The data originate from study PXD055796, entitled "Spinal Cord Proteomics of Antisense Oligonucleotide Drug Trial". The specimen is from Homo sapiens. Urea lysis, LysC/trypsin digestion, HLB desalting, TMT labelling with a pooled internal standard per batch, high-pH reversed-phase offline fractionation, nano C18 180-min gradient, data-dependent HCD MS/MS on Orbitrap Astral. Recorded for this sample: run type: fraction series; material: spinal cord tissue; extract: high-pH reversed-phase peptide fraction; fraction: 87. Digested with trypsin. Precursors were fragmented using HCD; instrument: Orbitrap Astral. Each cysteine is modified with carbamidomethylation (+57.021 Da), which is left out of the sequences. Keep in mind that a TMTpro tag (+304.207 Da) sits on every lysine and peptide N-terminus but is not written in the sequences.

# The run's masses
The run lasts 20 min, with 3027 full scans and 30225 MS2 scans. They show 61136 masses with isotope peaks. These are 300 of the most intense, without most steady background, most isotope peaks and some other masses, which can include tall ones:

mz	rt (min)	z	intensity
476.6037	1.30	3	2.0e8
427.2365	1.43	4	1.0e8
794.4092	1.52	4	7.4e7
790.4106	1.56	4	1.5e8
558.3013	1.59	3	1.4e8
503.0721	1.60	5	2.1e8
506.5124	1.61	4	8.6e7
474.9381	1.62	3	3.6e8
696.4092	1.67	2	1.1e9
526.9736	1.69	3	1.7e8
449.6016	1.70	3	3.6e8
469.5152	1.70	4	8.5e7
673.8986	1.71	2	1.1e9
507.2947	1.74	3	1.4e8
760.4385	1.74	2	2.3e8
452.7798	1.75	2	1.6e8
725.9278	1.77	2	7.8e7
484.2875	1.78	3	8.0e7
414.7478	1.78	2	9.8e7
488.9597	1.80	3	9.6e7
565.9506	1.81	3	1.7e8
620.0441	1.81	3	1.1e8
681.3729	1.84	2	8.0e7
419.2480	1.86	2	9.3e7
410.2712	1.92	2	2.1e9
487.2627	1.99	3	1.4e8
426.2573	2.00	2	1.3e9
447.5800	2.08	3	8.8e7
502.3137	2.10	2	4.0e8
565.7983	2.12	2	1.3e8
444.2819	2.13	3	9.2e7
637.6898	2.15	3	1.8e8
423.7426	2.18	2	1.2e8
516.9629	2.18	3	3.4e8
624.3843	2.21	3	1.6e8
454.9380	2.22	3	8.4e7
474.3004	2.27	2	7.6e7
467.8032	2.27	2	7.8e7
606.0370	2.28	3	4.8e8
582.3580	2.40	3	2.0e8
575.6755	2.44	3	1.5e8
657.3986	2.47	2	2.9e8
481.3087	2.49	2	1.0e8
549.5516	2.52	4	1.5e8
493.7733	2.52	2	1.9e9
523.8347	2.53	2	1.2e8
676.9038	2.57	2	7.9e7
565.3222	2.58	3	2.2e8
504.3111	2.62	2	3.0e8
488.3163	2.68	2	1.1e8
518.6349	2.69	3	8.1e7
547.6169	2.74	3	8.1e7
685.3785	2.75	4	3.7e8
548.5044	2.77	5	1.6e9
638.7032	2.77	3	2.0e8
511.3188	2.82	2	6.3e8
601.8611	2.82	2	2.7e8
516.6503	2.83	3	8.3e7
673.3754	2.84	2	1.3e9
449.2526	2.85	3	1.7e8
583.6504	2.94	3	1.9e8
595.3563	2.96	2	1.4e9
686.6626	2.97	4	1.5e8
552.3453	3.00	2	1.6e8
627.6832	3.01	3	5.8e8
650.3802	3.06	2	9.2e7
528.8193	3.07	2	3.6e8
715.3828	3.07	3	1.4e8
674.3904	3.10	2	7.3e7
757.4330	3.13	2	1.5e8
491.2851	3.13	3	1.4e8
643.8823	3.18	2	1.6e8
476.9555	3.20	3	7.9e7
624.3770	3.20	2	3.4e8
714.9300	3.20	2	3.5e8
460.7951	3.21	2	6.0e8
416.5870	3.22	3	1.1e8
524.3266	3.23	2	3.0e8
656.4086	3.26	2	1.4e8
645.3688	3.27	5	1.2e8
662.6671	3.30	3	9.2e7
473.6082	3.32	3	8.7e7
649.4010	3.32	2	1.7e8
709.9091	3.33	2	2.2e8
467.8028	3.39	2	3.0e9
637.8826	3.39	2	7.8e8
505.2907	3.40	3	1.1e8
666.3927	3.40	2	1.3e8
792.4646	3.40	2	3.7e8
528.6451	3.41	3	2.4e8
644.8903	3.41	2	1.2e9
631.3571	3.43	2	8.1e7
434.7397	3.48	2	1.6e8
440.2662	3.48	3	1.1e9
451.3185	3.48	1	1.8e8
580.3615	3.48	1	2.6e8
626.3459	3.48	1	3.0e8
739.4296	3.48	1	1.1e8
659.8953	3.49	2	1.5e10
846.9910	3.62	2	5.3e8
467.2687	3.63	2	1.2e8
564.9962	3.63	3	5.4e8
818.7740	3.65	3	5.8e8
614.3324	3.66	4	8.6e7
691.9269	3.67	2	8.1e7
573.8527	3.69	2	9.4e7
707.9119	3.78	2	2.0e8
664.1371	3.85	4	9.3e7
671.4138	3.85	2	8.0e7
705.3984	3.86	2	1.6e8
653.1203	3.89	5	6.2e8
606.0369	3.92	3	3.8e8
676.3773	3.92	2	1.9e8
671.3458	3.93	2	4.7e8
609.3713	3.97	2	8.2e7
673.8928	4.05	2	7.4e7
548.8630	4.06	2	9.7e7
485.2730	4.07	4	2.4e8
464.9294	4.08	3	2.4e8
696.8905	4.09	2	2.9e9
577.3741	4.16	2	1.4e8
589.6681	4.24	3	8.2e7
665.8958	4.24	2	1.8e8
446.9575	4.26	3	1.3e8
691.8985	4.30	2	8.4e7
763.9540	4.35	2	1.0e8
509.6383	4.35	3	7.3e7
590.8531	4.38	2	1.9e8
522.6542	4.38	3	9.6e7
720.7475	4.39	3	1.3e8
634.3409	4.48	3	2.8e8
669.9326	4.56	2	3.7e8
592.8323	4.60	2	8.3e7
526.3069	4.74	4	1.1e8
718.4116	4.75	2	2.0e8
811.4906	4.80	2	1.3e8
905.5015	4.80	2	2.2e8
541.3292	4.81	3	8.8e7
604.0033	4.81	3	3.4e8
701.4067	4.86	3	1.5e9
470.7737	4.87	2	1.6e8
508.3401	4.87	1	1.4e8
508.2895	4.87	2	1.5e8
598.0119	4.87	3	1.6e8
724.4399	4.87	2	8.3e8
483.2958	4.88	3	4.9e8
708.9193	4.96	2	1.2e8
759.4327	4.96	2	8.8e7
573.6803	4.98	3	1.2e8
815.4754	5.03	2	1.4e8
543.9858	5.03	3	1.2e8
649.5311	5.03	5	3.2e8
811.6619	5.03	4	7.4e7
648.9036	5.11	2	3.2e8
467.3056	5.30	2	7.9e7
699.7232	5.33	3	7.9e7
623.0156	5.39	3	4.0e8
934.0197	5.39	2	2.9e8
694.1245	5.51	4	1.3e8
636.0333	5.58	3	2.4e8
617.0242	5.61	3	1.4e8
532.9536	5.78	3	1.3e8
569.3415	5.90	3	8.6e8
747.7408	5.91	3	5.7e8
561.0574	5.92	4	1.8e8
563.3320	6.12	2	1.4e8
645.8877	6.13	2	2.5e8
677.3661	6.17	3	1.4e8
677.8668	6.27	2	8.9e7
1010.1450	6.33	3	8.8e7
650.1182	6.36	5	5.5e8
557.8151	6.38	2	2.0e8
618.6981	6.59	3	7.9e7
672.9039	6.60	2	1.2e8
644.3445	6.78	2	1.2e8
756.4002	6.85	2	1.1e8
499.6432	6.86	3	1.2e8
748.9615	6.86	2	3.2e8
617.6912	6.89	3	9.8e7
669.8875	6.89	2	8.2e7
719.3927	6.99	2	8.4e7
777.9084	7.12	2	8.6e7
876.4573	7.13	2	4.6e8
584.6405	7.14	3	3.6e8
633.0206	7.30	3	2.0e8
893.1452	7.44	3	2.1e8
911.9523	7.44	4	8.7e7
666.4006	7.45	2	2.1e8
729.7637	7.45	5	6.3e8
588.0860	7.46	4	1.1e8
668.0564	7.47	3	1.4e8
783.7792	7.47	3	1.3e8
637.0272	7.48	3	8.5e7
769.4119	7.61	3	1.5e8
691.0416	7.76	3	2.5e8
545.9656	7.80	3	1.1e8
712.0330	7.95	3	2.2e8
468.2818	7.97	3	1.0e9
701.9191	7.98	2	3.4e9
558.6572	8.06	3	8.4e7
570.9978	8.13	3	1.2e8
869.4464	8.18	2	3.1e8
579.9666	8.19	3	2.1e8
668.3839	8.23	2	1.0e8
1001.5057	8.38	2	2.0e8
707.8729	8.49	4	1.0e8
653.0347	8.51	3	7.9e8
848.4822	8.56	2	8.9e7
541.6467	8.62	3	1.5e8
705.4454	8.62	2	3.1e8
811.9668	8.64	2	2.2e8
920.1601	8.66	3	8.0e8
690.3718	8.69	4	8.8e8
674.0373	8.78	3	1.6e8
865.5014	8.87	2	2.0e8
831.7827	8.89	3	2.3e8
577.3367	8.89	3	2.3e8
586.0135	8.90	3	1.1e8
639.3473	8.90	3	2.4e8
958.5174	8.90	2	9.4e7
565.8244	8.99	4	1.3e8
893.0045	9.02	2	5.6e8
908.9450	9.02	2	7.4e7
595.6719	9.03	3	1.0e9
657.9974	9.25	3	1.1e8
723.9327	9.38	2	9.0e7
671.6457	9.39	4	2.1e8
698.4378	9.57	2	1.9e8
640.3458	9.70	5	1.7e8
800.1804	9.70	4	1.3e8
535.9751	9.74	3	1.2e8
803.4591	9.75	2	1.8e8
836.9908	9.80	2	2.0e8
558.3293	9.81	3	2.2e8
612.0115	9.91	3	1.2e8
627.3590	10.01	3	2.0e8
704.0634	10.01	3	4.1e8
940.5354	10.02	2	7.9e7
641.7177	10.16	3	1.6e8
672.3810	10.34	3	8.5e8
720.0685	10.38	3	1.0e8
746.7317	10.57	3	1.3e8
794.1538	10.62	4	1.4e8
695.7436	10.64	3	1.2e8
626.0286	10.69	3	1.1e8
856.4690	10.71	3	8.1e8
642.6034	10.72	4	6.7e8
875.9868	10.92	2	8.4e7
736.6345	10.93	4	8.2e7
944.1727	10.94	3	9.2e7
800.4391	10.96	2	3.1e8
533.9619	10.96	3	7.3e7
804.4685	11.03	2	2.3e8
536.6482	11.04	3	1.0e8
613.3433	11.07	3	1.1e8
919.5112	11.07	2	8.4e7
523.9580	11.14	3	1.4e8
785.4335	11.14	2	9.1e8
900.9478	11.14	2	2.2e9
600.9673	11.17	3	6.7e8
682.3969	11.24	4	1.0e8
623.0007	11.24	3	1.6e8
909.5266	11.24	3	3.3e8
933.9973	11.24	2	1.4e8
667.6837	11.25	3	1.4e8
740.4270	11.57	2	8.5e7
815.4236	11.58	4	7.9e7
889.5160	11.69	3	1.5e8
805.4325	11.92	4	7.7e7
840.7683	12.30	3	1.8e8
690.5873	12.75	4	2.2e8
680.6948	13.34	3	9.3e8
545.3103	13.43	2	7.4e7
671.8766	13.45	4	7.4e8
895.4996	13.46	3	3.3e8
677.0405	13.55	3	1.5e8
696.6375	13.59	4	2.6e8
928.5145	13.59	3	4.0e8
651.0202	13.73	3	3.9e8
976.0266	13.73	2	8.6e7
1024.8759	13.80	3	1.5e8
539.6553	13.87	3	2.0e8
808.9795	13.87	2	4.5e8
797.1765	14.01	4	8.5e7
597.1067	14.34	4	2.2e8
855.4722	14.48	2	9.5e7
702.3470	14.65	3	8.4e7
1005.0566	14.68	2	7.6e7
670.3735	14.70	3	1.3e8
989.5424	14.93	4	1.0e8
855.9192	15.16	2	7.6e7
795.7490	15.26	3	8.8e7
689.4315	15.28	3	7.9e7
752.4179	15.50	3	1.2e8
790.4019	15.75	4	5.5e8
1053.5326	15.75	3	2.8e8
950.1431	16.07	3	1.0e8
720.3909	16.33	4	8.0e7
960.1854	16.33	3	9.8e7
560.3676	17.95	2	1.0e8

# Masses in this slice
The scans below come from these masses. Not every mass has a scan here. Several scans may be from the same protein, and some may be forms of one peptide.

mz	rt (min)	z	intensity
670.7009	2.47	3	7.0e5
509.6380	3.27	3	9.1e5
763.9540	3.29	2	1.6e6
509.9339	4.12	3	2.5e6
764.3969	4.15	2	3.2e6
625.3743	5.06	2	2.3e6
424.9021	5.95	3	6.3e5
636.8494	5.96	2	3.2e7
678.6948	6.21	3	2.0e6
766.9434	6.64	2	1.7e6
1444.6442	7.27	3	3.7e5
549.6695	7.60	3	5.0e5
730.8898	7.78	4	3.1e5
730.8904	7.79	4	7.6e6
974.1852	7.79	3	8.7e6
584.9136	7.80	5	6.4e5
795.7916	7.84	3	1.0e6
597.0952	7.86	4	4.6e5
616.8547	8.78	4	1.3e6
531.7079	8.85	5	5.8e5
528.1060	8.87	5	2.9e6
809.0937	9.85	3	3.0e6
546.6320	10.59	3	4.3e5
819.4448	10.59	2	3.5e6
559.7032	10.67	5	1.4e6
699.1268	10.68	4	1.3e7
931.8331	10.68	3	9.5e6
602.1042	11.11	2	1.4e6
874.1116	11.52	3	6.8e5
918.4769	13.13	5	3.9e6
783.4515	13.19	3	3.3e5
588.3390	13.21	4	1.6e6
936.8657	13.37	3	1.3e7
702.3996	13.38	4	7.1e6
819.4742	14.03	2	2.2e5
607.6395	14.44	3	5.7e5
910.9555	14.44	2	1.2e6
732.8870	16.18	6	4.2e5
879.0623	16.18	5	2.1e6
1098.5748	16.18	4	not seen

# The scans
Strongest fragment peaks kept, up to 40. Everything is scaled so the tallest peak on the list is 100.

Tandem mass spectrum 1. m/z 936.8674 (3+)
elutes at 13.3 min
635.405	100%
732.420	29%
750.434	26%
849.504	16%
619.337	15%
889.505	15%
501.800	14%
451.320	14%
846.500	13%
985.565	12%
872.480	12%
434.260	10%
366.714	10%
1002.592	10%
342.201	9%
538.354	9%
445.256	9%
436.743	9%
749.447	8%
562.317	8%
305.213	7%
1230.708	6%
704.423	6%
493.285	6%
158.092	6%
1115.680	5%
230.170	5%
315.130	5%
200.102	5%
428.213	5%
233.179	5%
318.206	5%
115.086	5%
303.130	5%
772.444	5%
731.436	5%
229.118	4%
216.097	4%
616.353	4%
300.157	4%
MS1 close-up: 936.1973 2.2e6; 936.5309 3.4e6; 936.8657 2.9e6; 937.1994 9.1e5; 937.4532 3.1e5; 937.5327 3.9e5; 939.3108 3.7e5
Assigned peaks: y1 (451.320), y2 (538.354), y3 (635.405), y3++ (318.206), y4 (750.434), y5 (849.504), b1 (434.260), b5 (889.505), b5++ (445.256), b6 (1002.592), b6++ (501.800), b7 (1115.680), b8 (1230.708), y4-H2O (732.420), y4-H2O++ (366.714), b5-NH3 (872.480), b5-NH3++ (436.743), b6-NH3 (985.565), b6-NH3++ (493.285), int. AQ (200.102), int. TGG (216.097), int. LD (229.118), int. Q[Deamidated]GL (300.157), int. STGG (303.130), int. DAQ (315.130), int. LLD (342.201), int. LDAQ (428.213), intact tag (305.213)
Peptide call: EQ[Deamidated]GLRLLDAQLSTGGIVDPSK as its M+2 isotope, 90%
From: Plectin (PLEC, Q15149)

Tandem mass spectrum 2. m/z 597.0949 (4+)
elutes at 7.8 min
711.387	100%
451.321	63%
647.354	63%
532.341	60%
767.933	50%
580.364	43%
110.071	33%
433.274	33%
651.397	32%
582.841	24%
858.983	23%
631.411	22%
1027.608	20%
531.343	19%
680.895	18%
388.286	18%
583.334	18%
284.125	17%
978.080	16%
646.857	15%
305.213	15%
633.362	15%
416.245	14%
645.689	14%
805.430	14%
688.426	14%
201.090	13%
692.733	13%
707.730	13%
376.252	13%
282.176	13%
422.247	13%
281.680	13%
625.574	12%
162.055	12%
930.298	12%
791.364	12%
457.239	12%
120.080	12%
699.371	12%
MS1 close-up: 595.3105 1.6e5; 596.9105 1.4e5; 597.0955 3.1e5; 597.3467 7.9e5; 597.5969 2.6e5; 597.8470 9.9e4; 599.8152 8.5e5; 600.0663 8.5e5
Assigned peaks: y1 (451.321), y2 (580.364), y3 (651.397), b1 (376.252), b2 (433.274), b3 (532.341), b4 (631.411), b5 (688.426), b8 (1027.608), b9++ (582.841), b10++ (647.354), b11++ (711.387), b12++ (767.933), y2-H2O++ (281.680), y2-NH3++ (282.176), b14-H2O++ (858.983), int. AE (201.090), int. GPE (284.125), immonium H (110.071), intact tag (305.213)
Peptide call: AGVVGPELHEQLLSAEK, 99%
From: Plectin (PLEC, Q15149)

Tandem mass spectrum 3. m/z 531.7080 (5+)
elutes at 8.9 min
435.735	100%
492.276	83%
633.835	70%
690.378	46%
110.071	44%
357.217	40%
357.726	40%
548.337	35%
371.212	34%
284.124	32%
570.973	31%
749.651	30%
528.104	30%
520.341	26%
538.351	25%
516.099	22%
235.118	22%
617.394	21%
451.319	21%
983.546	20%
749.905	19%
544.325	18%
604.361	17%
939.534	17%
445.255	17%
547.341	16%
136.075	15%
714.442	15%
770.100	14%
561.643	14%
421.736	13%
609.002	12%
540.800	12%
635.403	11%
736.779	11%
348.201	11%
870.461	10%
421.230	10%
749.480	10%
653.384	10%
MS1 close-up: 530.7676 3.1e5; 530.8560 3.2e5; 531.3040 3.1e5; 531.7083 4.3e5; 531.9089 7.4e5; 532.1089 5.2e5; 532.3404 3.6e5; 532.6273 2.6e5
Assigned peaks: y1 (451.319), y2 (538.351), y3 (635.403), b2 (547.341), b3 (604.361), b4++ (371.212), b5 (870.461), b5++ (435.735), b6 (983.546), b6++ (492.276), b7++ (540.800), b9++ (633.835), b10++ (690.378), b13+++ (570.973), y2-H2O (520.341), y3-H2O (617.394), y4-H2O (714.442), y4-H2O++ (357.726), precursor-H2O^5 (528.104), int. PH (235.118), int. PAD (284.124), int. PHL (348.201), int. LPPH (445.255), int. PPHLV (544.325), immonium H (110.071)
Peptide call: LEGHELPADLPPHLVPPSK, 99%
From: EH domain-containing protein 1 (EHD1, Q9H4M9)

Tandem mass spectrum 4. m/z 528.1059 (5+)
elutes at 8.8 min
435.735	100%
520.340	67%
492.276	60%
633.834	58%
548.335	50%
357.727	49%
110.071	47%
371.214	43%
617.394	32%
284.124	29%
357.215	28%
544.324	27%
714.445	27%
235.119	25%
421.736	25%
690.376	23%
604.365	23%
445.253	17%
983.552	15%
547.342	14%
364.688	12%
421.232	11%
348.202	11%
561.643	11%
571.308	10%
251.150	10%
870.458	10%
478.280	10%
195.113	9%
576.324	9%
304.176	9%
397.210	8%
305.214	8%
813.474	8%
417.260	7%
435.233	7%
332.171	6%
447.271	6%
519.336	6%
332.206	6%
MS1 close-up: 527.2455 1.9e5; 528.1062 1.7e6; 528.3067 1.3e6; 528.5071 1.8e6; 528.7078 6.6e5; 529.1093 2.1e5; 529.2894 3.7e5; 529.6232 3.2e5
Compared with scan 3, this peptide measures about 18.01 Da lighter. Shared peaks include that scan's b3, b4++, b5, b5++, b6, b6++, b9++ and b10++. Moved by the same mass: that scan's y2 to 520.340, y3 to 617.394.
Assigned peaks: y2 (520.340), y3 (617.394), y4 (714.445), y4++ (357.727), b2 (547.342), b3 (604.365), b4++ (371.214), b5 (870.458), b5++ (435.735), b6 (983.552), b6++ (492.276), b8++ (576.324), b9++ (633.834), b10++ (690.376), int. PP (195.113), int. PH (235.119), int. HL (251.150), int. PAD (284.124), int. PPH (332.171), int. PHL (348.202), int. LPAD (397.210), int. LPPH (445.253), int. PHLV (447.271), int. PPHLV (544.324), immonium H (110.071), intact tag (305.214)
Peptide call: LEGHELPADLPPHLVPPS[Dehydrated]K, 90%
From: EH domain-containing protein 1 (EHD1, Q9H4M9)

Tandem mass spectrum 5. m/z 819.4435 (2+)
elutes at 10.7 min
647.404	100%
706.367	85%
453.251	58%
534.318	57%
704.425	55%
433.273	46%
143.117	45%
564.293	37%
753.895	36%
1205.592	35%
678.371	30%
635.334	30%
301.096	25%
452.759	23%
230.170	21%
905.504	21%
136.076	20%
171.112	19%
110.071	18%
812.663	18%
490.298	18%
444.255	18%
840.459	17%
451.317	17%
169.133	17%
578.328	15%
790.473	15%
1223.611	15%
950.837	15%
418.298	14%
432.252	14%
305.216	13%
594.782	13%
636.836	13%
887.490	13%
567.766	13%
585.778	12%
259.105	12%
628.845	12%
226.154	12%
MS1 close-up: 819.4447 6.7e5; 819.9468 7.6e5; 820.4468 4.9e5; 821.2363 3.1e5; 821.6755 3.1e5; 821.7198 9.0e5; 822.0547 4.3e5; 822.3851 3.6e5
Assigned peaks: b1 (433.273), b2 (534.318), b3 (647.404), b4 (704.425), b6 (905.504), b9 (1223.611), b6-H2O (887.490), b9-H2O (1205.592), int. GNS (259.105), intact tag (305.216)
Peptide call: QTIGNSCGTIGLI, 99%
From: Ubiquitin carboxyl-terminal hydrolase isozyme L1 (UCHL1, P09936)

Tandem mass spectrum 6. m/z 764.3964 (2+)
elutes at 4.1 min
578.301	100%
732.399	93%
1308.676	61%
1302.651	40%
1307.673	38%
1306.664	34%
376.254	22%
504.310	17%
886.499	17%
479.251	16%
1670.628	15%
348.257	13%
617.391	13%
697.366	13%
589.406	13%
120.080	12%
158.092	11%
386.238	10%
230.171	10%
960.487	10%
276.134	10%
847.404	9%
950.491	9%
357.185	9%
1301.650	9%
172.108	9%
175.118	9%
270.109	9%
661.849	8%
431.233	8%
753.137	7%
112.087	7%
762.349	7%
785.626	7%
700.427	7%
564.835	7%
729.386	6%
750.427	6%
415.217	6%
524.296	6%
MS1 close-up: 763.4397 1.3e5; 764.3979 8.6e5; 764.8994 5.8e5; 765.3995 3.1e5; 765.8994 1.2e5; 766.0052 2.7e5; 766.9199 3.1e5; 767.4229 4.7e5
Assigned peaks: y1 (175.118), y4 (431.233), y5 (578.301), b1 (376.254), b2 (504.310), b3 (617.391), b6 (950.491), y1-NH3 (158.092), y8-CH4SO (847.404), y9-CH4SO (960.487), b4-CH4SO (700.427), b6-CH4SO (886.499), a1 (348.257), precursor-CH4SO++ (732.399), immonium R-NH3 (112.087), immonium F (120.080)
Peptide call: AQLM[Oxidation]ADFQAGR, 99%
From: Plectin (PLEC, Q15149)

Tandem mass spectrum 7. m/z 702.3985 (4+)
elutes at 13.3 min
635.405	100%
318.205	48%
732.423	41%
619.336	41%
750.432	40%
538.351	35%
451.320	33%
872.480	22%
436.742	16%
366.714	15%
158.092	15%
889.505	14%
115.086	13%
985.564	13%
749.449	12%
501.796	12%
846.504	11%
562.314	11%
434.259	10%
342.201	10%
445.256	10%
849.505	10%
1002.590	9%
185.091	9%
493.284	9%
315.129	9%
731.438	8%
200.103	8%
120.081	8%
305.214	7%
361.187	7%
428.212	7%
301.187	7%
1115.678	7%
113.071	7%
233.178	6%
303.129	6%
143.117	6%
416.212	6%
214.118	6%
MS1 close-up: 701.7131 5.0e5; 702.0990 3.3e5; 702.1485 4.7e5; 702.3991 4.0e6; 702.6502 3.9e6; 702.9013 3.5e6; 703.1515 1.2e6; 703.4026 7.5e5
Assigned peaks: y1 (451.320), y2 (538.351), y3 (635.405), y3++ (318.205), y4 (750.432), y5 (849.505), b1 (434.259), b2 (562.314), b3 (619.336), b4 (732.423), b5 (889.505), b5++ (445.256), b6 (1002.590), b6++ (501.796), b7 (1115.678), y4-H2O++ (366.714), b5-NH3 (872.480), b5-NH3++ (436.742), b6-NH3 (985.564), b6-NH3++ (493.284), int. PS (185.091), int. AQ (200.103), int. STGG (303.129), int. DAQ (315.129), int. LLD (342.201), int. LDAQ (428.212), intact tag (305.214)
Peptide call: EQGLR[Deamidated]LLDAQLSTGGIVDPSK, 90%
From: Plectin (PLEC, Q15149)

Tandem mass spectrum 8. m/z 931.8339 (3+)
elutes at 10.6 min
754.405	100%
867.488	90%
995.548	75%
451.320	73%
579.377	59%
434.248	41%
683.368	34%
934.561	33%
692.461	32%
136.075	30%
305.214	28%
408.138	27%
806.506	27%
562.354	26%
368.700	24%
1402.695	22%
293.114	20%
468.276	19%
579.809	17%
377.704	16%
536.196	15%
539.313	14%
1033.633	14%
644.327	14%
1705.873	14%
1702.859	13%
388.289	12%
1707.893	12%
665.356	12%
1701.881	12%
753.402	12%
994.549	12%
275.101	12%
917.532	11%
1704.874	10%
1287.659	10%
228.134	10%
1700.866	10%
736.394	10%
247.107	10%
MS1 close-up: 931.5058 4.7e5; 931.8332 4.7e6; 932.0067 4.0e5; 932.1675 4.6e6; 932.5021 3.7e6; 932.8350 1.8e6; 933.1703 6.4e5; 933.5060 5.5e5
Assigned peaks: y1 (451.320), y2 (579.377), y3 (692.461), y4 (806.506), y5 (934.561), y6 (1033.633), b1 (468.276), b2 (539.313), b4 (683.368), b5 (754.405), b6 (867.488), b7 (995.548), b9 (1287.659), y2-NH3 (562.354), y5-NH3 (917.532), b4-H2O (665.356), b5-H2O (736.394), int. VQ (228.134), int. YE-H2O (275.101), int. YE (293.114), int. YED (408.138), int. QYED (536.196), immonium Y (136.075), intact tag (305.214)
Peptide call: YAGSALQYEDVSTAVQNLQK, 99%
From: Vacuolar protein sorting-associated protein VTA1 homolog (VTA1, Q9NP79)

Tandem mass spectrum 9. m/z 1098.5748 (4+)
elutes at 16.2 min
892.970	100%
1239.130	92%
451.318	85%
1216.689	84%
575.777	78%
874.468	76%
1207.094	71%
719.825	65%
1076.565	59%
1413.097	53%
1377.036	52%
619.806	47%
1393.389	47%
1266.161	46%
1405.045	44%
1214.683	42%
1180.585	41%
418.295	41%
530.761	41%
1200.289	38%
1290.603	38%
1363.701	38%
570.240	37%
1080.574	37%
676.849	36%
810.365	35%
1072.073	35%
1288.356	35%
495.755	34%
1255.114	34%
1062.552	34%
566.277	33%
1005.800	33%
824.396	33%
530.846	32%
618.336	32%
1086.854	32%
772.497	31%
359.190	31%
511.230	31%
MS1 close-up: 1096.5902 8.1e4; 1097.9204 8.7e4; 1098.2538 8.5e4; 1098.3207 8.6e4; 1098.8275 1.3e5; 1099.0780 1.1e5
Assigned peaks: y1 (451.318), y4 (772.497), y12++ (874.468), y21++ (1363.701), b1 (418.295), y18-NH3++ (1180.585)
Peptide call: LTCNDTSAALLISHIVQSEIGDFDEALDREHLAK as its M+1 isotope, 60%
From: FERM, ARHGEF and pleckstrin domain-containing protein 1 (FARP1, Q9Y4F1), if the peptide is right

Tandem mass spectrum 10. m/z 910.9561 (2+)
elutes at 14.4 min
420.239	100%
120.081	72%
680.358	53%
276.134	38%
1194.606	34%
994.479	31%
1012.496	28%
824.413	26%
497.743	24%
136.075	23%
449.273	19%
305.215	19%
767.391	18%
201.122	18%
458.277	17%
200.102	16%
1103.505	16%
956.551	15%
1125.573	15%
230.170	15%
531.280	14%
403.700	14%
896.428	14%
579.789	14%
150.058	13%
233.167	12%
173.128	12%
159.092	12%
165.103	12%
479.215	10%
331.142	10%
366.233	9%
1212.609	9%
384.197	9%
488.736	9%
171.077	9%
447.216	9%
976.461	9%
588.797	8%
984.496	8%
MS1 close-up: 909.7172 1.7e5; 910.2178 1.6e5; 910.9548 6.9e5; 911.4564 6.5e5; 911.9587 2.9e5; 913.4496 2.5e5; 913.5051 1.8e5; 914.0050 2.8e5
Assigned peaks: y1 (150.058), b1 (420.239), b3 (680.358), b4 (767.391), b5 (824.413), b7 (1012.496), b8 (1125.573), b9 (1212.609), y3-H2O (331.142), b7-H2O (994.479), b9-H2O (1194.606), a7 (984.496), int. IS-CO (173.128), int. QA (200.102), int. IS (201.122), int. FQ (276.134), immonium F (120.081), immonium Y (136.075), intact tag (305.215)
Peptide call: DPYSGSTISLFQAM, 99%
From: Plectin (PLEC, Q15149)

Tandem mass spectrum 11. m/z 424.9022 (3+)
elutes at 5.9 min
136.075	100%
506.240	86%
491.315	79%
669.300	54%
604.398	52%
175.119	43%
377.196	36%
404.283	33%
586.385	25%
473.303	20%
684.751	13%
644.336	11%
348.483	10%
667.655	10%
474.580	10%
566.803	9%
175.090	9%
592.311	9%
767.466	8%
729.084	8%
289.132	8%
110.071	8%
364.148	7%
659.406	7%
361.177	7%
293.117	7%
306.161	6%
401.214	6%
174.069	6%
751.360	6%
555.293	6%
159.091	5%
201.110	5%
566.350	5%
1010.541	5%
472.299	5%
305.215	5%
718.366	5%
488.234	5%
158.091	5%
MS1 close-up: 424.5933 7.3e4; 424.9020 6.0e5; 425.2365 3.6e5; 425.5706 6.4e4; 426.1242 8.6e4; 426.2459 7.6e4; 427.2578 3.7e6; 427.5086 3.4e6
Assigned peaks: y1 (175.119), y2 (306.161), y3 (377.196), y4 (506.240), y5 (669.300), b1 (404.283), b2 (491.315), b3 (604.398), b4 (767.466), y1-NH3 (158.091), y2-NH3 (289.132), y4-H2O (488.234), b2-H2O (473.303), b3-H2O (586.385), int. YEA (364.148), immonium Y (136.075), intact tag (305.215)
Peptide call: VSIYEAMR, 99%
From: Plectin (PLEC, Q15149)

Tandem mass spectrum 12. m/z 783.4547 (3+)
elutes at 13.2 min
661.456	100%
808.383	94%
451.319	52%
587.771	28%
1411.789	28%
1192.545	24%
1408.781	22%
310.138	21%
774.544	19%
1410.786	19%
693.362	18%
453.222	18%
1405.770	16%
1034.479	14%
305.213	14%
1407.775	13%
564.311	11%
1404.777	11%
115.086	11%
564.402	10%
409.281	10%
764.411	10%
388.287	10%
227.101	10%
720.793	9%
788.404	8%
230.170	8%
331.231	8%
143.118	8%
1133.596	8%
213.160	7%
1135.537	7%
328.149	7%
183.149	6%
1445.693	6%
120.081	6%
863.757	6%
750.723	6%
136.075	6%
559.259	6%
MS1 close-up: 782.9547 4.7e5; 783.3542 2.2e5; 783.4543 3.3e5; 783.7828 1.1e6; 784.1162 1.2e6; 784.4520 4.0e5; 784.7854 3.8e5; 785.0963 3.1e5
Assigned peaks: y1 (451.319), y2 (564.402), y3 (661.456), y3++ (331.231), y4 (774.544), b2 (564.311), b3 (693.362), b4 (808.383), b6 (1034.479), b7 (1135.537), b8 (1192.545), int. PE (227.101), int. PET-H2O (310.138), int. PET (328.149), intact tag (305.213)
Peptide call: CVEDPETGLRLLPLK, 99%
From: Plectin (PLEC, Q15149)

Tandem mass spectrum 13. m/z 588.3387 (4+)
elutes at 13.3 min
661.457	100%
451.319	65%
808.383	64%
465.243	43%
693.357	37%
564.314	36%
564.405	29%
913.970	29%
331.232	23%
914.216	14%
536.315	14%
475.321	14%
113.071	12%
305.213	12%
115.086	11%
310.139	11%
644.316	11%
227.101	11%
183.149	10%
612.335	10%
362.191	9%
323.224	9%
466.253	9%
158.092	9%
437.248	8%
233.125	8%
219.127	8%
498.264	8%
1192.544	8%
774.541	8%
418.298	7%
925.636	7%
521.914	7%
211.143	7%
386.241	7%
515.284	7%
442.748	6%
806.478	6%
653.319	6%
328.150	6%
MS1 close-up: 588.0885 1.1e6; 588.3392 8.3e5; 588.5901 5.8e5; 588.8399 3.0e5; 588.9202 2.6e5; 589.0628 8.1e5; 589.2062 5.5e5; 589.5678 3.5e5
Assigned peaks: y1 (451.319), y2 (564.405), y3 (661.457), y3++ (331.232), y4 (774.541), b1 (465.243), b2 (564.314), b3 (693.357), b4 (808.383), b8 (1192.544), a1 (437.248), a2 (536.315), int. LP-CO (183.149), int. LP (211.143), int. PE (227.101), int. PET-H2O (310.139), int. PET (328.150), intact tag (305.213)
Peptide call: CVEDPETGLRLLPLK as its M+2 isotope, 90%
From: Plectin (PLEC, Q15149)

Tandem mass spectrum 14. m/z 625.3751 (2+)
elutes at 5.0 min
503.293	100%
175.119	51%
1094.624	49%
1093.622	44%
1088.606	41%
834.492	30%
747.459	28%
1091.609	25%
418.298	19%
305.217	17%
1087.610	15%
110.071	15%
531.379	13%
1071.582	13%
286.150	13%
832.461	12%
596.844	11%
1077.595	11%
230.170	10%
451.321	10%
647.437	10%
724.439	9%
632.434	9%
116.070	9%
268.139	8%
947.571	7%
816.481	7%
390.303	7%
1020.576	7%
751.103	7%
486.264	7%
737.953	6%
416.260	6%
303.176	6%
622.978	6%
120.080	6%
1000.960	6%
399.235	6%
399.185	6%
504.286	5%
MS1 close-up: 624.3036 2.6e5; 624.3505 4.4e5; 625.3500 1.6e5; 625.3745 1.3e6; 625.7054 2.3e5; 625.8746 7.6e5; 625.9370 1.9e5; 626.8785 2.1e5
Assigned peaks: y1 (175.119), y2 (303.176), y3 (416.260), y4 (503.293), y7 (832.461), b1 (418.298), b2 (531.379), b3 (632.434), b4 (747.459), b5 (834.492), b6 (947.571), y2-NH3 (286.150), y3-NH3 (399.235), y4-NH3 (486.264), b5-H2O (816.481), a1 (390.303), intact tag (305.217)
Peptide call: ILTDSIQR, 99%
From: Endoplasmic reticulum metallopeptidase 1 (ERMP1, Q7Z2K6)

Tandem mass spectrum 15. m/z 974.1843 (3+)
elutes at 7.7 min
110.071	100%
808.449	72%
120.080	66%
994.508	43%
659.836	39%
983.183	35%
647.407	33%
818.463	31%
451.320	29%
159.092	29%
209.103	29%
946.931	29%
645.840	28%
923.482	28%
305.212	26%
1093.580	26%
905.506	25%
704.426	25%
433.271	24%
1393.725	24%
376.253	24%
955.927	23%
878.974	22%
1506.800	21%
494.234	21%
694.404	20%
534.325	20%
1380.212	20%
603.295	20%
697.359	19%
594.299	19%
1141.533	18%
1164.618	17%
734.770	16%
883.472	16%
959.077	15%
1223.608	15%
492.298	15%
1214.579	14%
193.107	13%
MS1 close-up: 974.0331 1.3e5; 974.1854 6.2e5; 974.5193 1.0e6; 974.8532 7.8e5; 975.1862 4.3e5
Relative to scan 5, this peptide measures about 1282.66 Da heavier. The peaks in common include scan 5's b1, b2, b3, b4, b6 and b9.
Assigned peaks: y1 (451.320), y3 (694.404), y4 (808.449), y5 (923.482), y6 (994.508), y7 (1093.580), y8 (1164.618), b1 (433.271), b2 (534.325), b3 (647.407), b4 (704.426), b5 (818.463), b6 (905.506), b9 (1223.608), b11 (1393.725), b12 (1506.800), b14++ (878.974), int. HA (209.103), immonium H (110.071), intact tag (305.212)
Peptide call: QTIGNSCGTIGLIHAVAN[Deamidated]NQDK, 95%
From: Ubiquitin carboxyl-terminal hydrolase isozyme L1 (UCHL1, P09936)

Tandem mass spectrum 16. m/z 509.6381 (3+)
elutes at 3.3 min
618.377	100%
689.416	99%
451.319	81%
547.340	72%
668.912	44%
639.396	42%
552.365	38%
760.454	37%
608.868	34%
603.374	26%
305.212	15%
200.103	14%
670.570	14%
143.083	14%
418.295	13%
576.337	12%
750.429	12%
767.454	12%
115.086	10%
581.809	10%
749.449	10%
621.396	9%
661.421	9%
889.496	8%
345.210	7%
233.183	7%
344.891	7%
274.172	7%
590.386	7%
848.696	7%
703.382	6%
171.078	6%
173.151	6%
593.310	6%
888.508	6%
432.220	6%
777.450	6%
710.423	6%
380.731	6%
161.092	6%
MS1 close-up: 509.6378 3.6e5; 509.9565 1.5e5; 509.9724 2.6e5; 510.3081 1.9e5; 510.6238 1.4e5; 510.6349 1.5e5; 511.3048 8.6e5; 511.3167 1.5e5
Assigned peaks: y1 (451.319), y2 (552.365), y3 (639.396), y4 (767.454), b1 (418.295), b2 (547.340), b3 (618.377), b4 (689.416), b5 (760.454), b6 (888.508), y3-H2O (621.396), y4-H2O (749.449), y4-NH3 (750.429), a3 (590.386), a4 (661.421), int. AA-CO (115.086), int. AA (143.083), int. AQ (200.103), intact tag (305.212)
Peptide call: LEAAAQSTK, 99%
From: Plectin (PLEC, Q15149)

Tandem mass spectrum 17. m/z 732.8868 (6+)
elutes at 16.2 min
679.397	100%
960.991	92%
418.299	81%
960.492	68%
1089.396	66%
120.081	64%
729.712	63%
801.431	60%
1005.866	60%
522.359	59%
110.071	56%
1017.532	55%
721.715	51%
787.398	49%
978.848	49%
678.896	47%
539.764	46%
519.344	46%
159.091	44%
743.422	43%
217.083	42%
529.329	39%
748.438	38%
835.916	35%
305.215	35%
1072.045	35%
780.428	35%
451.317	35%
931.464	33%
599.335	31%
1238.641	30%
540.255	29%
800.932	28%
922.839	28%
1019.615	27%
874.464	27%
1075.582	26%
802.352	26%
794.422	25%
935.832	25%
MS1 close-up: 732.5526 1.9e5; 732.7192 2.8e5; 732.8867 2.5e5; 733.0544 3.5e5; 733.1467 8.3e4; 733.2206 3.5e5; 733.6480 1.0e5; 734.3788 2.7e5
Assigned peaks: y1 (451.317), y2 (522.359), y6++ (529.329), y9++ (678.896), y10++ (743.422), y11++ (800.932), y12++ (874.464), y14++ (960.492), y19++ (1238.641), b1 (418.299), b2 (519.344), precursor-NH3^6 (729.712), immonium H (110.071), immonium F (120.081), intact tag (305.215), y9++ isotope (679.397), y11++ isotope (801.431), y14++ isotope (960.991)
Peptide call: LTCNDTSAALLISHIVQSEIGDFDEALDREHLAK as its M+2 isotope, 90%
From: FERM, ARHGEF and pleckstrin domain-containing protein 1 (FARP1, Q9Y4F1)

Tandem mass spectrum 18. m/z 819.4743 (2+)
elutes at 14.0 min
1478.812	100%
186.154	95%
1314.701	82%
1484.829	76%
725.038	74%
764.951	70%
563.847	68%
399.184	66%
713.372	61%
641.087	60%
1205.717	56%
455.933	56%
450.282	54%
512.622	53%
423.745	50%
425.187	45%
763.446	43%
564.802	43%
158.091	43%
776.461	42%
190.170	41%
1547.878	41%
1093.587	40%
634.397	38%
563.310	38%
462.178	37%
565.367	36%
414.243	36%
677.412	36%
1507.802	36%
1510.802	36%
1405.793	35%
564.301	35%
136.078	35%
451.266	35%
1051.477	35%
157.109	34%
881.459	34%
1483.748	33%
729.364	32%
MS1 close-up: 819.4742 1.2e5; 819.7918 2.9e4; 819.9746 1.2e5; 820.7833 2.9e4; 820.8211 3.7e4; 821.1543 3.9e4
Assigned peaks: y3 (451.266), b2 (563.310), y1-H2O (157.109), y1-NH3 (158.091), y7-NH3++ (423.745), immonium Y (136.078)
Peptide call: EELVAVLELYR, 60%
From: Two pore channel protein 1 (TPCN1, Q9ULQ1), if the peptide is right

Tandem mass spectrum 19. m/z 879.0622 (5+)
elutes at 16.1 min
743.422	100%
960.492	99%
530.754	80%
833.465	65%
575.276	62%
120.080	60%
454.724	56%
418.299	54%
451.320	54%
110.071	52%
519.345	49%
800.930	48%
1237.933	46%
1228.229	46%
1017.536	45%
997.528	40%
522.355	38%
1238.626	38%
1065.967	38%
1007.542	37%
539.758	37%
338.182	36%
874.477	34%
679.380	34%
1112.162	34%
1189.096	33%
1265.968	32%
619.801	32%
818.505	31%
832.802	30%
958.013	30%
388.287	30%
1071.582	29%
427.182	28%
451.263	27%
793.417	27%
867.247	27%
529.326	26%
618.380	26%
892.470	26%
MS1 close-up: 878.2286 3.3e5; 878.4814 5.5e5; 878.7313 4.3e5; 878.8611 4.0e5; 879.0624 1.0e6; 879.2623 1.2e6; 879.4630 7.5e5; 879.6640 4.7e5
Assigned peaks: y1 (451.320), y2 (522.355), y6++ (529.326), y10++ (743.422), y11++ (800.930), y12++ (874.477), y14++ (960.492), y18++ (1189.096), y19++ (1238.626), b1 (418.299), b2 (519.345), b3 (679.380), b4 (793.417), b15++ (958.013), b16++ (1007.542), b17++ (1071.582), b14-H2O++ (892.470), int. ISH (338.182), int. LISH (451.263), immonium H (110.071), immonium F (120.080)
Peptide call: LTCNDTSAALLISHIVQSEIGDFDEALDREHLAK as its M+1 isotope, 90%
From: FERM, ARHGEF and pleckstrin domain-containing protein 1 (FARP1, Q9Y4F1)

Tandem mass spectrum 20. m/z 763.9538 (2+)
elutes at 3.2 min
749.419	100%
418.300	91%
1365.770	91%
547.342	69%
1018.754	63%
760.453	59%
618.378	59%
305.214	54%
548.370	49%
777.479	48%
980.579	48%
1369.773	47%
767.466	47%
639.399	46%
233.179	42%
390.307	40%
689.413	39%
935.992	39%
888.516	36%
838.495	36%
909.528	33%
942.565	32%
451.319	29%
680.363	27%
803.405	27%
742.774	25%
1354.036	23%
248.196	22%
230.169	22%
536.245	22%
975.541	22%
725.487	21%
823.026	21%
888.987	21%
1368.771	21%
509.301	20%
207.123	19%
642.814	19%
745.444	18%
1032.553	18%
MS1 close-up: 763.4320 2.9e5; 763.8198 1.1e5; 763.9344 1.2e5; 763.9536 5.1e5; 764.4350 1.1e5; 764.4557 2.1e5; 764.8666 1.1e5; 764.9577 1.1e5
Same neutral mass as scan 16, in a different charge state and at about the same time. Shared peaks include that scan's b2, b3, b4, b5, b6, y1, y3 and y4.
Assigned peaks: y1 (451.319), y3 (639.399), y4 (767.466), y5 (838.495), y6 (909.528), y7 (980.579), b1 (418.300), b2 (547.342), b3 (618.378), b4 (689.413), b5 (760.453), b6 (888.516), b7 (975.541), a1 (390.307), intact tag (305.214)
Peptide call: LEAAAQSTK, 99%
From: Plectin (PLEC, Q15149)

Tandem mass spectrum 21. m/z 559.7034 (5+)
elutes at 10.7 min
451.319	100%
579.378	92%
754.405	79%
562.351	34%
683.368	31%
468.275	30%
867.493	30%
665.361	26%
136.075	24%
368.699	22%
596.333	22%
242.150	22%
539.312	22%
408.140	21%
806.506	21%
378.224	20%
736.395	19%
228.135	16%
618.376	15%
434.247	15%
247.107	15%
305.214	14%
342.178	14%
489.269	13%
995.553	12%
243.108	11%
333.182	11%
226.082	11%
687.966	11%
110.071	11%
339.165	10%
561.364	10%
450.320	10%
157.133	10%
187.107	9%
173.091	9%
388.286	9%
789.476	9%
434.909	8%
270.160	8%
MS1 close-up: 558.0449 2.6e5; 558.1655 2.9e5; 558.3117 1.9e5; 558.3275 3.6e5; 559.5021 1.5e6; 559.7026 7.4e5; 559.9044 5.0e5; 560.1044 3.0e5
Assigned peaks: y1 (451.319), y2 (579.378), y4 (806.506), b1 (468.275), b2 (539.312), b3 (596.333), b4 (683.368), b5 (754.405), b6 (867.493), b7 (995.553), y2-H2O (561.364), y2-NH3 (562.351), y4-NH3 (789.476), b4-H2O (665.361), b5-H2O (736.395), int. TA (173.091), int. VS (187.107), int. VQ (228.135), int. LQ (242.150), int. QN (243.108), int. VQN (342.178), int. YED (408.140), immonium Y (136.075), intact tag (305.214)
Peptide call: YAGSALQYEDVSTAVQNLQK as its M+1 isotope, 99%
From: Vacuolar protein sorting-associated protein VTA1 homolog (VTA1, Q9NP79)

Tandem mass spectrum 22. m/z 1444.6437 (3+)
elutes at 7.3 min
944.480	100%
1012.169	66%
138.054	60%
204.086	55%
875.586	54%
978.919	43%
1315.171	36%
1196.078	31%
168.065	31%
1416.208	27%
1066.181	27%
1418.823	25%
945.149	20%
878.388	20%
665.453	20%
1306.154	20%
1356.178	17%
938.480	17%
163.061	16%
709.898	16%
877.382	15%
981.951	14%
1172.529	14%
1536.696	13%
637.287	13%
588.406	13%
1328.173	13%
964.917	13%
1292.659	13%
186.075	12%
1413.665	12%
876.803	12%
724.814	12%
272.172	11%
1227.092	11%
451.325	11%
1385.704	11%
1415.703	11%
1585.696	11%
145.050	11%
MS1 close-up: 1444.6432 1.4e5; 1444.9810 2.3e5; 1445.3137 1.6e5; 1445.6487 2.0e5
Assigned peaks: y1 (451.325), y3 (665.453), y5 (875.586), y10 (1418.823), y10++ (709.898), b13++ (877.382), ox HexNAc fragment (138.054), ox HexNAc-2H2O (168.065), ox HexNAc-H2O (186.075), ox HexNAc (204.086), Y0+++ (876.803), Y1+++ (944.480), Y2+++ (1012.169), Y3+++ (1066.181), Y1++ (1416.208)
Peptide call: CNMIN[Glycan:HexNAc2Hex8]GTDGDSFHPLITK as its M+1 isotope, 90%
From: Lysosome membrane protein 2 (SCARB2, Q14108)

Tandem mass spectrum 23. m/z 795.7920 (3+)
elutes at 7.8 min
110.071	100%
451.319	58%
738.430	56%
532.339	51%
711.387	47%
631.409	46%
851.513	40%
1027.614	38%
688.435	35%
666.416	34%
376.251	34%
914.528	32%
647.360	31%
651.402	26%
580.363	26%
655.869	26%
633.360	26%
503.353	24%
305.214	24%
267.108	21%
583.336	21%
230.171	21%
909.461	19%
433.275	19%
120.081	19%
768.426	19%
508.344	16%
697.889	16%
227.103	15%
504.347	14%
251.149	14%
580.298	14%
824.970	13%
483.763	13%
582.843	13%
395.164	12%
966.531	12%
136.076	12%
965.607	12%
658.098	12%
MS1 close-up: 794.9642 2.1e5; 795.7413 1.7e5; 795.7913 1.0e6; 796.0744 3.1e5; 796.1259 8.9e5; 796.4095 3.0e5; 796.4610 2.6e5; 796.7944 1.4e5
Same neutral mass as scan 2, in a different charge state and at about the same time. Shared peaks include scan 2's b5, b8, b9++, b10++, b11++, y1, y2 and y3.
Assigned peaks: y1 (451.319), y2 (580.363), y3 (651.402), y4 (738.430), y5 (851.513), b1 (376.251), b2 (433.275), b3 (532.339), b4 (631.409), b5 (688.435), b7 (914.528), b8 (1027.614), b9++ (582.843), b10++ (647.360), b11++ (711.387), a3 (504.347), int. PE (227.103), int. LH (251.149), int. HE (267.108), immonium H (110.071), intact tag (305.214)
Peptide call: AGVVGPELHEQLLSAEK, 99%
From: Plectin (PLEC, Q15149)

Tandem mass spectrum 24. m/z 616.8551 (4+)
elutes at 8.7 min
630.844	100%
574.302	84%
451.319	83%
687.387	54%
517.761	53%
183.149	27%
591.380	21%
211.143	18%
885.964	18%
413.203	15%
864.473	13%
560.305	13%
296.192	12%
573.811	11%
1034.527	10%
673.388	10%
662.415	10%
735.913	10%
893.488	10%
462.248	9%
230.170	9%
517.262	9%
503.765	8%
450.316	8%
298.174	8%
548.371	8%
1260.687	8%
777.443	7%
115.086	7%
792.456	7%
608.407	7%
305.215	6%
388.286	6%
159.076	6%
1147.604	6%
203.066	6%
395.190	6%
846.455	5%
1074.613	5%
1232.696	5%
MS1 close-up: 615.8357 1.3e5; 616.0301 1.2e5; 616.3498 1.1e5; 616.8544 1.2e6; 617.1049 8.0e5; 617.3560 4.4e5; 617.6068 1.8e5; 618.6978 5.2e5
Assigned peaks: y1 (451.319), y2 (608.407), b7 (1034.527), b7++ (517.761), b8 (1147.604), b8++ (574.302), b9 (1260.687), b9++ (630.844), b10++ (687.387), b11++ (735.913), b12++ (792.456), b14++ (893.488), y2-NH3 (591.380), y2-NH3++ (296.192), y3-NH3 (662.415), y4-NH3 (777.443), y5-NH3 (864.473), y7-NH3 (1074.613), precursor++ (1232.696), int. GT (159.076), int. LP-CO (183.149), int. SD (203.066), int. LP (211.143), int. PLS (298.174), int. PLSD (413.203), intact tag (305.215)
Peptide call: RDDGTGQLLLPLSDAR[Deamidated]K, 90%
From: Plectin (PLEC, Q15149)

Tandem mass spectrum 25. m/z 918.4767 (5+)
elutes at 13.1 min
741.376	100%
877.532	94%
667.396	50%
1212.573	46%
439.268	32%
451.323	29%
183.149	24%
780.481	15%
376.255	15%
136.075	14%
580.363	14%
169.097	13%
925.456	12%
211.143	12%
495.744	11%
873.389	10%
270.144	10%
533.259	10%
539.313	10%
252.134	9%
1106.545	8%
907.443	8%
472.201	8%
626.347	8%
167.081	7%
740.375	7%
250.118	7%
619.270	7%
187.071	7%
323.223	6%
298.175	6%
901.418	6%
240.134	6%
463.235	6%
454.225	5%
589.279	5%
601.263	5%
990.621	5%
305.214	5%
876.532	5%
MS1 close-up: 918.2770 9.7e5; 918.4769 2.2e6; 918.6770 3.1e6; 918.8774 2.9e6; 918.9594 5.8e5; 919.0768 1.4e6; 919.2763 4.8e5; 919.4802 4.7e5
Assigned peaks: y1 (451.323), y2 (580.363), y3 (667.396), y4 (780.481), y5 (877.532), y5++ (439.268), y6 (990.621), b1 (376.255), b2 (539.313), b3 (626.347), b4 (741.376), b6 (925.456), b9 (1212.573), b6-H2O (907.443), int. PA (169.097), int. LP-CO (183.149), int. GE (187.071), int. LP (211.143), int. PAT-H2O (252.134), int. PAT (270.144), int. PLS (298.175), int. PSTGE (472.201), int. PATYGE (619.270), immonium Y (136.075), intact tag (305.214)
Peptide call: AYSDPSTGEPATYGELQQRCRPDQLTGLSLLPLSEK as its M+2 isotope, 35%; else AYSDPSTGEPATYGELQQRCRPDQ[Deamidated]LTGLSLLPLSEK as its M+1 isotope, 20%; else AYSDPSTGEPATYGELQ[Deamidated]QRCRPDQLTGLSLLPLSEK as its M+1 isotope, 20%; else AYSDPSTGEPATYGELQQ[Deamidated]RCRPDQLTGLSLLPLSEK as its M+1 isotope, 20%
The 1 Da shift has two readings: isotope or deamidation.
From: Plectin (PLEC, Q15149)

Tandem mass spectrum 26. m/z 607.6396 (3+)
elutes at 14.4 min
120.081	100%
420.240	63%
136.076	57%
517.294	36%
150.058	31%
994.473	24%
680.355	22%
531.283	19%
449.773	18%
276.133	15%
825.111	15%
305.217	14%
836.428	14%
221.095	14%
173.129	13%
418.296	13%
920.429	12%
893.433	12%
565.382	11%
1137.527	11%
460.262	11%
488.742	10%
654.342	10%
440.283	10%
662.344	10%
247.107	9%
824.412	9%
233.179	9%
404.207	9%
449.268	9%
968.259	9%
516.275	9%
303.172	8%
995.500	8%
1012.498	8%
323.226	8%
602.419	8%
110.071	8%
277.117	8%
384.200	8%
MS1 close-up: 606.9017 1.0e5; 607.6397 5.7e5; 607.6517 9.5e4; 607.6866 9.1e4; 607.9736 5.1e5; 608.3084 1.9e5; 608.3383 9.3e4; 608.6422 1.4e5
Same neutral mass as scan 10, in a different charge state and at about the same time. Recurring here: scan 10's b1, b3, b5, b7 and y1.
Assigned peaks: y1 (150.058), y2 (221.095), b1 (420.240), b2 (517.294), b3 (680.355), b5 (824.412), b7 (1012.498), b3-H2O (662.344), b6-H2O (893.433), b7-H2O (994.473), int. FQ (276.133), immonium F (120.081), immonium Y (136.076)
Peptide call: DPYSGSTISLFQAM, 99%
From: Plectin (PLEC, Q15149)

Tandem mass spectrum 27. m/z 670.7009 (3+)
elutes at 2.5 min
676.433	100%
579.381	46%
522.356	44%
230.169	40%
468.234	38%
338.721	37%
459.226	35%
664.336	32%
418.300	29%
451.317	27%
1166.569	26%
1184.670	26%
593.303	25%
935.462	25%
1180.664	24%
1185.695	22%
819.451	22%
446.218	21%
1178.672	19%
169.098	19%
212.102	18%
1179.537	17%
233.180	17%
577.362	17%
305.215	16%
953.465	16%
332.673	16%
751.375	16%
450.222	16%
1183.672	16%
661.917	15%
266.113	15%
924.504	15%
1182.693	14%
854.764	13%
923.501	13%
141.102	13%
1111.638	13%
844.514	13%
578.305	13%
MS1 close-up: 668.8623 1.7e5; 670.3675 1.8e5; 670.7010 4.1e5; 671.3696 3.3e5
Assigned peaks: y1 (451.317), y2 (522.356), y3 (579.381), y4 (676.433), y4++ (338.721), y6 (844.514), b2 (593.303), b3 (664.336), b4 (751.375), b6 (953.465), b8 (1166.569), b6-H2O (935.462), int. PA-CO (141.102), int. PA (169.098), int. NP (212.102), intact tag (305.215)
Peptide call: CQASTTVNPAPGAK, 99%
From: Eukaryotic translation initiation factor 2D (EIF2D, P41214)

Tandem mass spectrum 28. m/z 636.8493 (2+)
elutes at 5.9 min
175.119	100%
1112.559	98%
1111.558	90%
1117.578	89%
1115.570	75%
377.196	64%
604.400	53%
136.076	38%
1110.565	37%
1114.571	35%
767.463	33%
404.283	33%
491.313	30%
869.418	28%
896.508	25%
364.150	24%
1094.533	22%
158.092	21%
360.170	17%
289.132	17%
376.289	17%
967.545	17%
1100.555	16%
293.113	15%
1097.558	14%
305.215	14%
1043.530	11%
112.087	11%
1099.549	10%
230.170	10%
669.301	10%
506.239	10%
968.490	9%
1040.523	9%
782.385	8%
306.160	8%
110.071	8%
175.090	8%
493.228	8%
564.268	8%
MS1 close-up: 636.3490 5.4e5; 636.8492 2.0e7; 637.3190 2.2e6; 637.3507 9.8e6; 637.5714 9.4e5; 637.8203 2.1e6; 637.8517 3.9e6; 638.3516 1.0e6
The same neutral mass as scan 11, at another charge and at about the same time. The peaks in common include scan 11's b2, b3, b4, y1, y2, y3, y4 and y5.
Assigned peaks: y1 (175.119), y2 (306.160), y3 (377.196), y4 (506.239), y5 (669.301), y6 (782.385), y7 (869.418), b1 (404.283), b2 (491.313), b3 (604.400), b4 (767.463), b5 (896.508), b6 (967.545), y1-NH3 (158.092), y2-NH3 (289.132), y3-NH3 (360.170), a1 (376.289), int. YE (293.113), int. YEA (364.150), int. SIYE (493.228), immonium R-NH3 (112.087), immonium Y (136.076), intact tag (305.215)
Peptide call: VSIYEAMR, 99%
From: Plectin (PLEC, Q15149)

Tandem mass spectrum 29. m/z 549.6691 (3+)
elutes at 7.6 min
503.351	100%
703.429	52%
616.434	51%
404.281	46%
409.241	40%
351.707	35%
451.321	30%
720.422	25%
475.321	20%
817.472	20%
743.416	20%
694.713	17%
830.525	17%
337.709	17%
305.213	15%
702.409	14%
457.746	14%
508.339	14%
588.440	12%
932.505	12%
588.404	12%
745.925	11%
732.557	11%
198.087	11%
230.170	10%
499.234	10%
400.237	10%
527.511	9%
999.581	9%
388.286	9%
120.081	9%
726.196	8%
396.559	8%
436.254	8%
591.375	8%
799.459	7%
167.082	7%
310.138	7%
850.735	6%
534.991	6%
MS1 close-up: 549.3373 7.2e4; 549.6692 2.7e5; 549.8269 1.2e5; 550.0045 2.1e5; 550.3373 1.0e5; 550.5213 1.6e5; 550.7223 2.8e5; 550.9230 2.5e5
Assigned peaks: y1 (451.321), y2 (508.339), y3 (591.375), y4 (720.422), y5 (817.472), y5++ (409.241), y6 (932.505), b1 (404.281), b2 (503.351), b3 (616.434), b5 (830.525), y4-H2O (702.409), y4-H2O++ (351.707), y5-H2O (799.459), y5-H2O++ (400.237), y6-H2O++ (457.746), a3 (588.440), int. PET[Dehydrated] (310.138), intact tag (305.213)
Peptide call: VVIVDPET[Dehydrated]GK, 80%; else VVIVDPE[Dehydrated]TGK, 10%
Same sequence; the site is what is uncertain.
From: Plectin (PLEC, Q15149)

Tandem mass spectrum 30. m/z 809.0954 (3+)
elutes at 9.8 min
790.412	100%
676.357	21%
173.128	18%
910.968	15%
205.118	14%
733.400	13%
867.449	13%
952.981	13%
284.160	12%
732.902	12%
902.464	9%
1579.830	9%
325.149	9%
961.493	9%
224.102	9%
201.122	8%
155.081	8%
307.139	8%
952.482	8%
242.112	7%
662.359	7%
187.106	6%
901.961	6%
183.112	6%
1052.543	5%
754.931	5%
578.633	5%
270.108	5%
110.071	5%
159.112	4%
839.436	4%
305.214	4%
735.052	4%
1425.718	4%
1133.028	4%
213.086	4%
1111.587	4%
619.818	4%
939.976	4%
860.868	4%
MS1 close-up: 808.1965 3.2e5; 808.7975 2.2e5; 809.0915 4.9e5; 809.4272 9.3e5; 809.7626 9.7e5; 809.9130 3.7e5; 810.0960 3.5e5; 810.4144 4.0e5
Assigned peaks: y2 (205.118), y10 (961.493), b8++ (619.818), b9++ (676.357), b10++ (732.902), b11 (1579.830), b11++ (790.412), b13++ (867.449), b14++ (910.968), y2-H2O (187.106), b14-H2O++ (901.961), b14-NH3++ (902.464), b15-H2O++ (952.482), b15-NH3++ (952.981), b17-H2O++ (1052.543), int. PG (155.081), int. TV-CO (173.128), int. TV-H2O (183.112), int. TV (201.122), int. DP (213.086), int. PGS-H2O (224.102), int. PGS (242.112), int. DPG (270.108), intact tag (305.214), b10++ isotope (733.400)
Peptide call: YCVRPNSGIIDPGSTVTVSV, 90%
From: Vesicle-associated membrane protein-associated protein A (VAPA, Q9P0L0)

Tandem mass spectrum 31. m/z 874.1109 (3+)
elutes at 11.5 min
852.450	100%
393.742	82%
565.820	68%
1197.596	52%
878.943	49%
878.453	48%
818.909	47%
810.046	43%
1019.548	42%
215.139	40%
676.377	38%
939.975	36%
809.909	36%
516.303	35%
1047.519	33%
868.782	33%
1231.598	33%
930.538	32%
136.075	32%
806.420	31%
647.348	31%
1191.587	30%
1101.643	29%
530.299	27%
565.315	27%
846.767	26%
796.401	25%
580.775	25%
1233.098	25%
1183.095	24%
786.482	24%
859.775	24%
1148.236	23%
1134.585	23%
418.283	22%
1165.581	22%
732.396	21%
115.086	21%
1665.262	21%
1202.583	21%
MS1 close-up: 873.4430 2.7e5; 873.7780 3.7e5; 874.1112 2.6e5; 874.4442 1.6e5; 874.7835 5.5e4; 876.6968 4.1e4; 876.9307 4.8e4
Assigned peaks: b4 (786.482), b4++ (393.742), b8++ (565.315), b12++ (818.909), b14++ (939.975), y6-CH4SO (676.377), y9-CH4SO (1019.548), b12-H2O++ (809.909), immonium Y (136.075), b8++ isotope (565.820)
Peptide call: LRPDANSAYQDTLEFLM[Oxidation]ASR as its M+2 isotope, 30%
From: FERM, ARHGEF and pleckstrin domain-containing protein 1 (FARP1, Q9Y4F1), if the peptide is right

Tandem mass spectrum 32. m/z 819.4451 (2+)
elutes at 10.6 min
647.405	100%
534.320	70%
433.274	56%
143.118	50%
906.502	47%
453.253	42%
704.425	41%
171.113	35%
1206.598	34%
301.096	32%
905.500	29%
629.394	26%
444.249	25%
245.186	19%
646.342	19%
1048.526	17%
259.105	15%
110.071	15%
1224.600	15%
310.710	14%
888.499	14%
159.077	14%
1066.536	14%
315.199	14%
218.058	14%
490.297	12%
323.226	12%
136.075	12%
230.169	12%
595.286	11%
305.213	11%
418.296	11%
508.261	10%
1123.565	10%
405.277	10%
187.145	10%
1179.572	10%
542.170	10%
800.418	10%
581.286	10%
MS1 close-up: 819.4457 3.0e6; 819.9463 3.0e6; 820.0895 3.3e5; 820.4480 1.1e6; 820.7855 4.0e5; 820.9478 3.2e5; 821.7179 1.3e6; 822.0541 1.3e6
The same precursor as scan 5 and at about the same time. Shared peaks include scan 5's b1, b2, b3, b4 and b6.
Assigned peaks: y2 (245.186), b1 (433.274), b2 (534.320), b3 (647.405), b4 (704.425), b6 (905.500), b3-H2O (629.394), a1 (405.277), int. IG-CO (143.118), int. GT (159.077), int. IG (171.113), int. CG (218.058), int. GNS (259.105), intact tag (305.213)
Peptide call: QTIGNSCGTIGLI, 99%
From: Ubiquitin carboxyl-terminal hydrolase isozyme L1 (UCHL1, P09936)

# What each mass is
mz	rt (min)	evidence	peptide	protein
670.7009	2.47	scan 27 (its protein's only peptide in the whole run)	CQASTTVNPAPGAK	EIF2D (rests on one peptide)
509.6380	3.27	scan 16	LEAAAQSTK	PLEC
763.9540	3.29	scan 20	LEAAAQSTK	PLEC
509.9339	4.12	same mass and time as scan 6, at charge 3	AQLM[Oxidation]ADFQAGR	PLEC
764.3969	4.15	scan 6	AQLM[Oxidation]ADFQAGR	PLEC
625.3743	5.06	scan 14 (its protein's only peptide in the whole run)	ILTDSIQR	ERMP1 (rests on one peptide)
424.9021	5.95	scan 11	VSIYEAMR	PLEC
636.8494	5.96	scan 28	VSIYEAMR	PLEC
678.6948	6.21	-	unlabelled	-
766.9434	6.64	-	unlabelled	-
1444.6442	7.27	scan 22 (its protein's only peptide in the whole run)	CNMIN[Glycan:HexNAc2Hex8]GTDGDSFHPLITK as its M+1 isotope	SCARB2 (rests on one peptide)
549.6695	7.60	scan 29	VVIVDPET[Dehydrated]GK (site uncertain)	PLEC
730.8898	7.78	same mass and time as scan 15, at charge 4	QTIGNSCGTIGLIHAVAN[Deamidated]NQDK	UCHL1
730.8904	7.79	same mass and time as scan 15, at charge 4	QTIGNSCGTIGLIHAVAN[Deamidated]NQDK	UCHL1
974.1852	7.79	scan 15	QTIGNSCGTIGLIHAVAN[Deamidated]NQDK	UCHL1
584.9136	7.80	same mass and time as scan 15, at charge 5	QTIGNSCGTIGLIHAVAN[Deamidated]NQDK	UCHL1
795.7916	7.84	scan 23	AGVVGPELHEQLLSAEK	PLEC
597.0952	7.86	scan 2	AGVVGPELHEQLLSAEK	PLEC
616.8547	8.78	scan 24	RDDGTGQLLLPLSDAR[Deamidated]K	PLEC
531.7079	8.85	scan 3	LEGHELPADLPPHLVPPSK	EHD1
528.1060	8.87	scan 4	LEGHELPADLPPHLVPPS[Dehydrated]K	EHD1
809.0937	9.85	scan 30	YCVRPNSGIIDPGSTVTVSV	VAPA
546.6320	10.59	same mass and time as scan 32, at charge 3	QTIGNSCGTIGLI	UCHL1
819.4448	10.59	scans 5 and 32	QTIGNSCGTIGLI	UCHL1
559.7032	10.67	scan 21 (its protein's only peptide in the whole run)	YAGSALQYEDVSTAVQNLQK as its M+1 isotope	VTA1 (rests on one peptide)
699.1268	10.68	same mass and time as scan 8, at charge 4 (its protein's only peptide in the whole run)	YAGSALQYEDVSTAVQNLQK	VTA1 (rests on one peptide)
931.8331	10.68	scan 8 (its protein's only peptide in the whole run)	YAGSALQYEDVSTAVQNLQK	VTA1 (rests on one peptide)
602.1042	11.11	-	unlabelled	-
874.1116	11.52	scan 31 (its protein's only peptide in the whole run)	LRPDANSAYQDTLEFLM[Oxidation]ASR as its M+2 isotope (only a guess)	FARP1, if the peptide is right (rests on one peptide)
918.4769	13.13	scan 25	AYSDPSTGEPATYGELQQRCRPDQLTGLSLLPLSEK as its M+2 isotope (uncertain)	PLEC
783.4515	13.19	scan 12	CVEDPETGLRLLPLK	PLEC
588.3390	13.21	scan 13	CVEDPETGLRLLPLK as its M+2 isotope	PLEC
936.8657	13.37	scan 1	EQ[Deamidated]GLRLLDAQLSTGGIVDPSK as its M+2 isotope	PLEC
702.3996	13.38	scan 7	EQGLR[Deamidated]LLDAQLSTGGIVDPSK	PLEC
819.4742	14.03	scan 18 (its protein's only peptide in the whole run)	EELVAVLELYR (uncertain)	TPCN1, if the peptide is right (rests on one peptide)
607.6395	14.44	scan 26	DPYSGSTISLFQAM	PLEC
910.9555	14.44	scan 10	DPYSGSTISLFQAM	PLEC
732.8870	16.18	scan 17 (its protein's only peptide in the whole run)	LTCNDTSAALLISHIVQSEIGDFDEALDREHLAK as its M+2 isotope	FARP1 (rests on one peptide)
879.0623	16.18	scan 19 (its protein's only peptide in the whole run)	LTCNDTSAALLISHIVQSEIGDFDEALDREHLAK as its M+1 isotope	FARP1 (rests on one peptide)
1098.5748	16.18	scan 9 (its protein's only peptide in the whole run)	LTCNDTSAALLISHIVQSEIGDFDEALDREHLAK as its M+1 isotope (uncertain)	FARP1, if the peptide is right (rests on one peptide)

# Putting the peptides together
- Scans 1, 2, 6, 7, 10, 11, 12, 13, 16, 20, 23, 24, 25, 26, 28 and 29: 10 peptides of Plectin (PLEC, Q15149). These scans cover residues 3265-3285, 3317-3352, 3506-3513, 3552-3568, 3575-3588, 3667-3681, 3739-3749, 4003-4019, 4278-4287 and 4601-4609 of its 4684 residues.
- Scans 5, 15 and 32: 2 peptides of Ubiquitin carboxyl-terminal hydrolase isozyme L1 (UCHL1, P09936). These scans cover residues 84-105 of its 223 residues.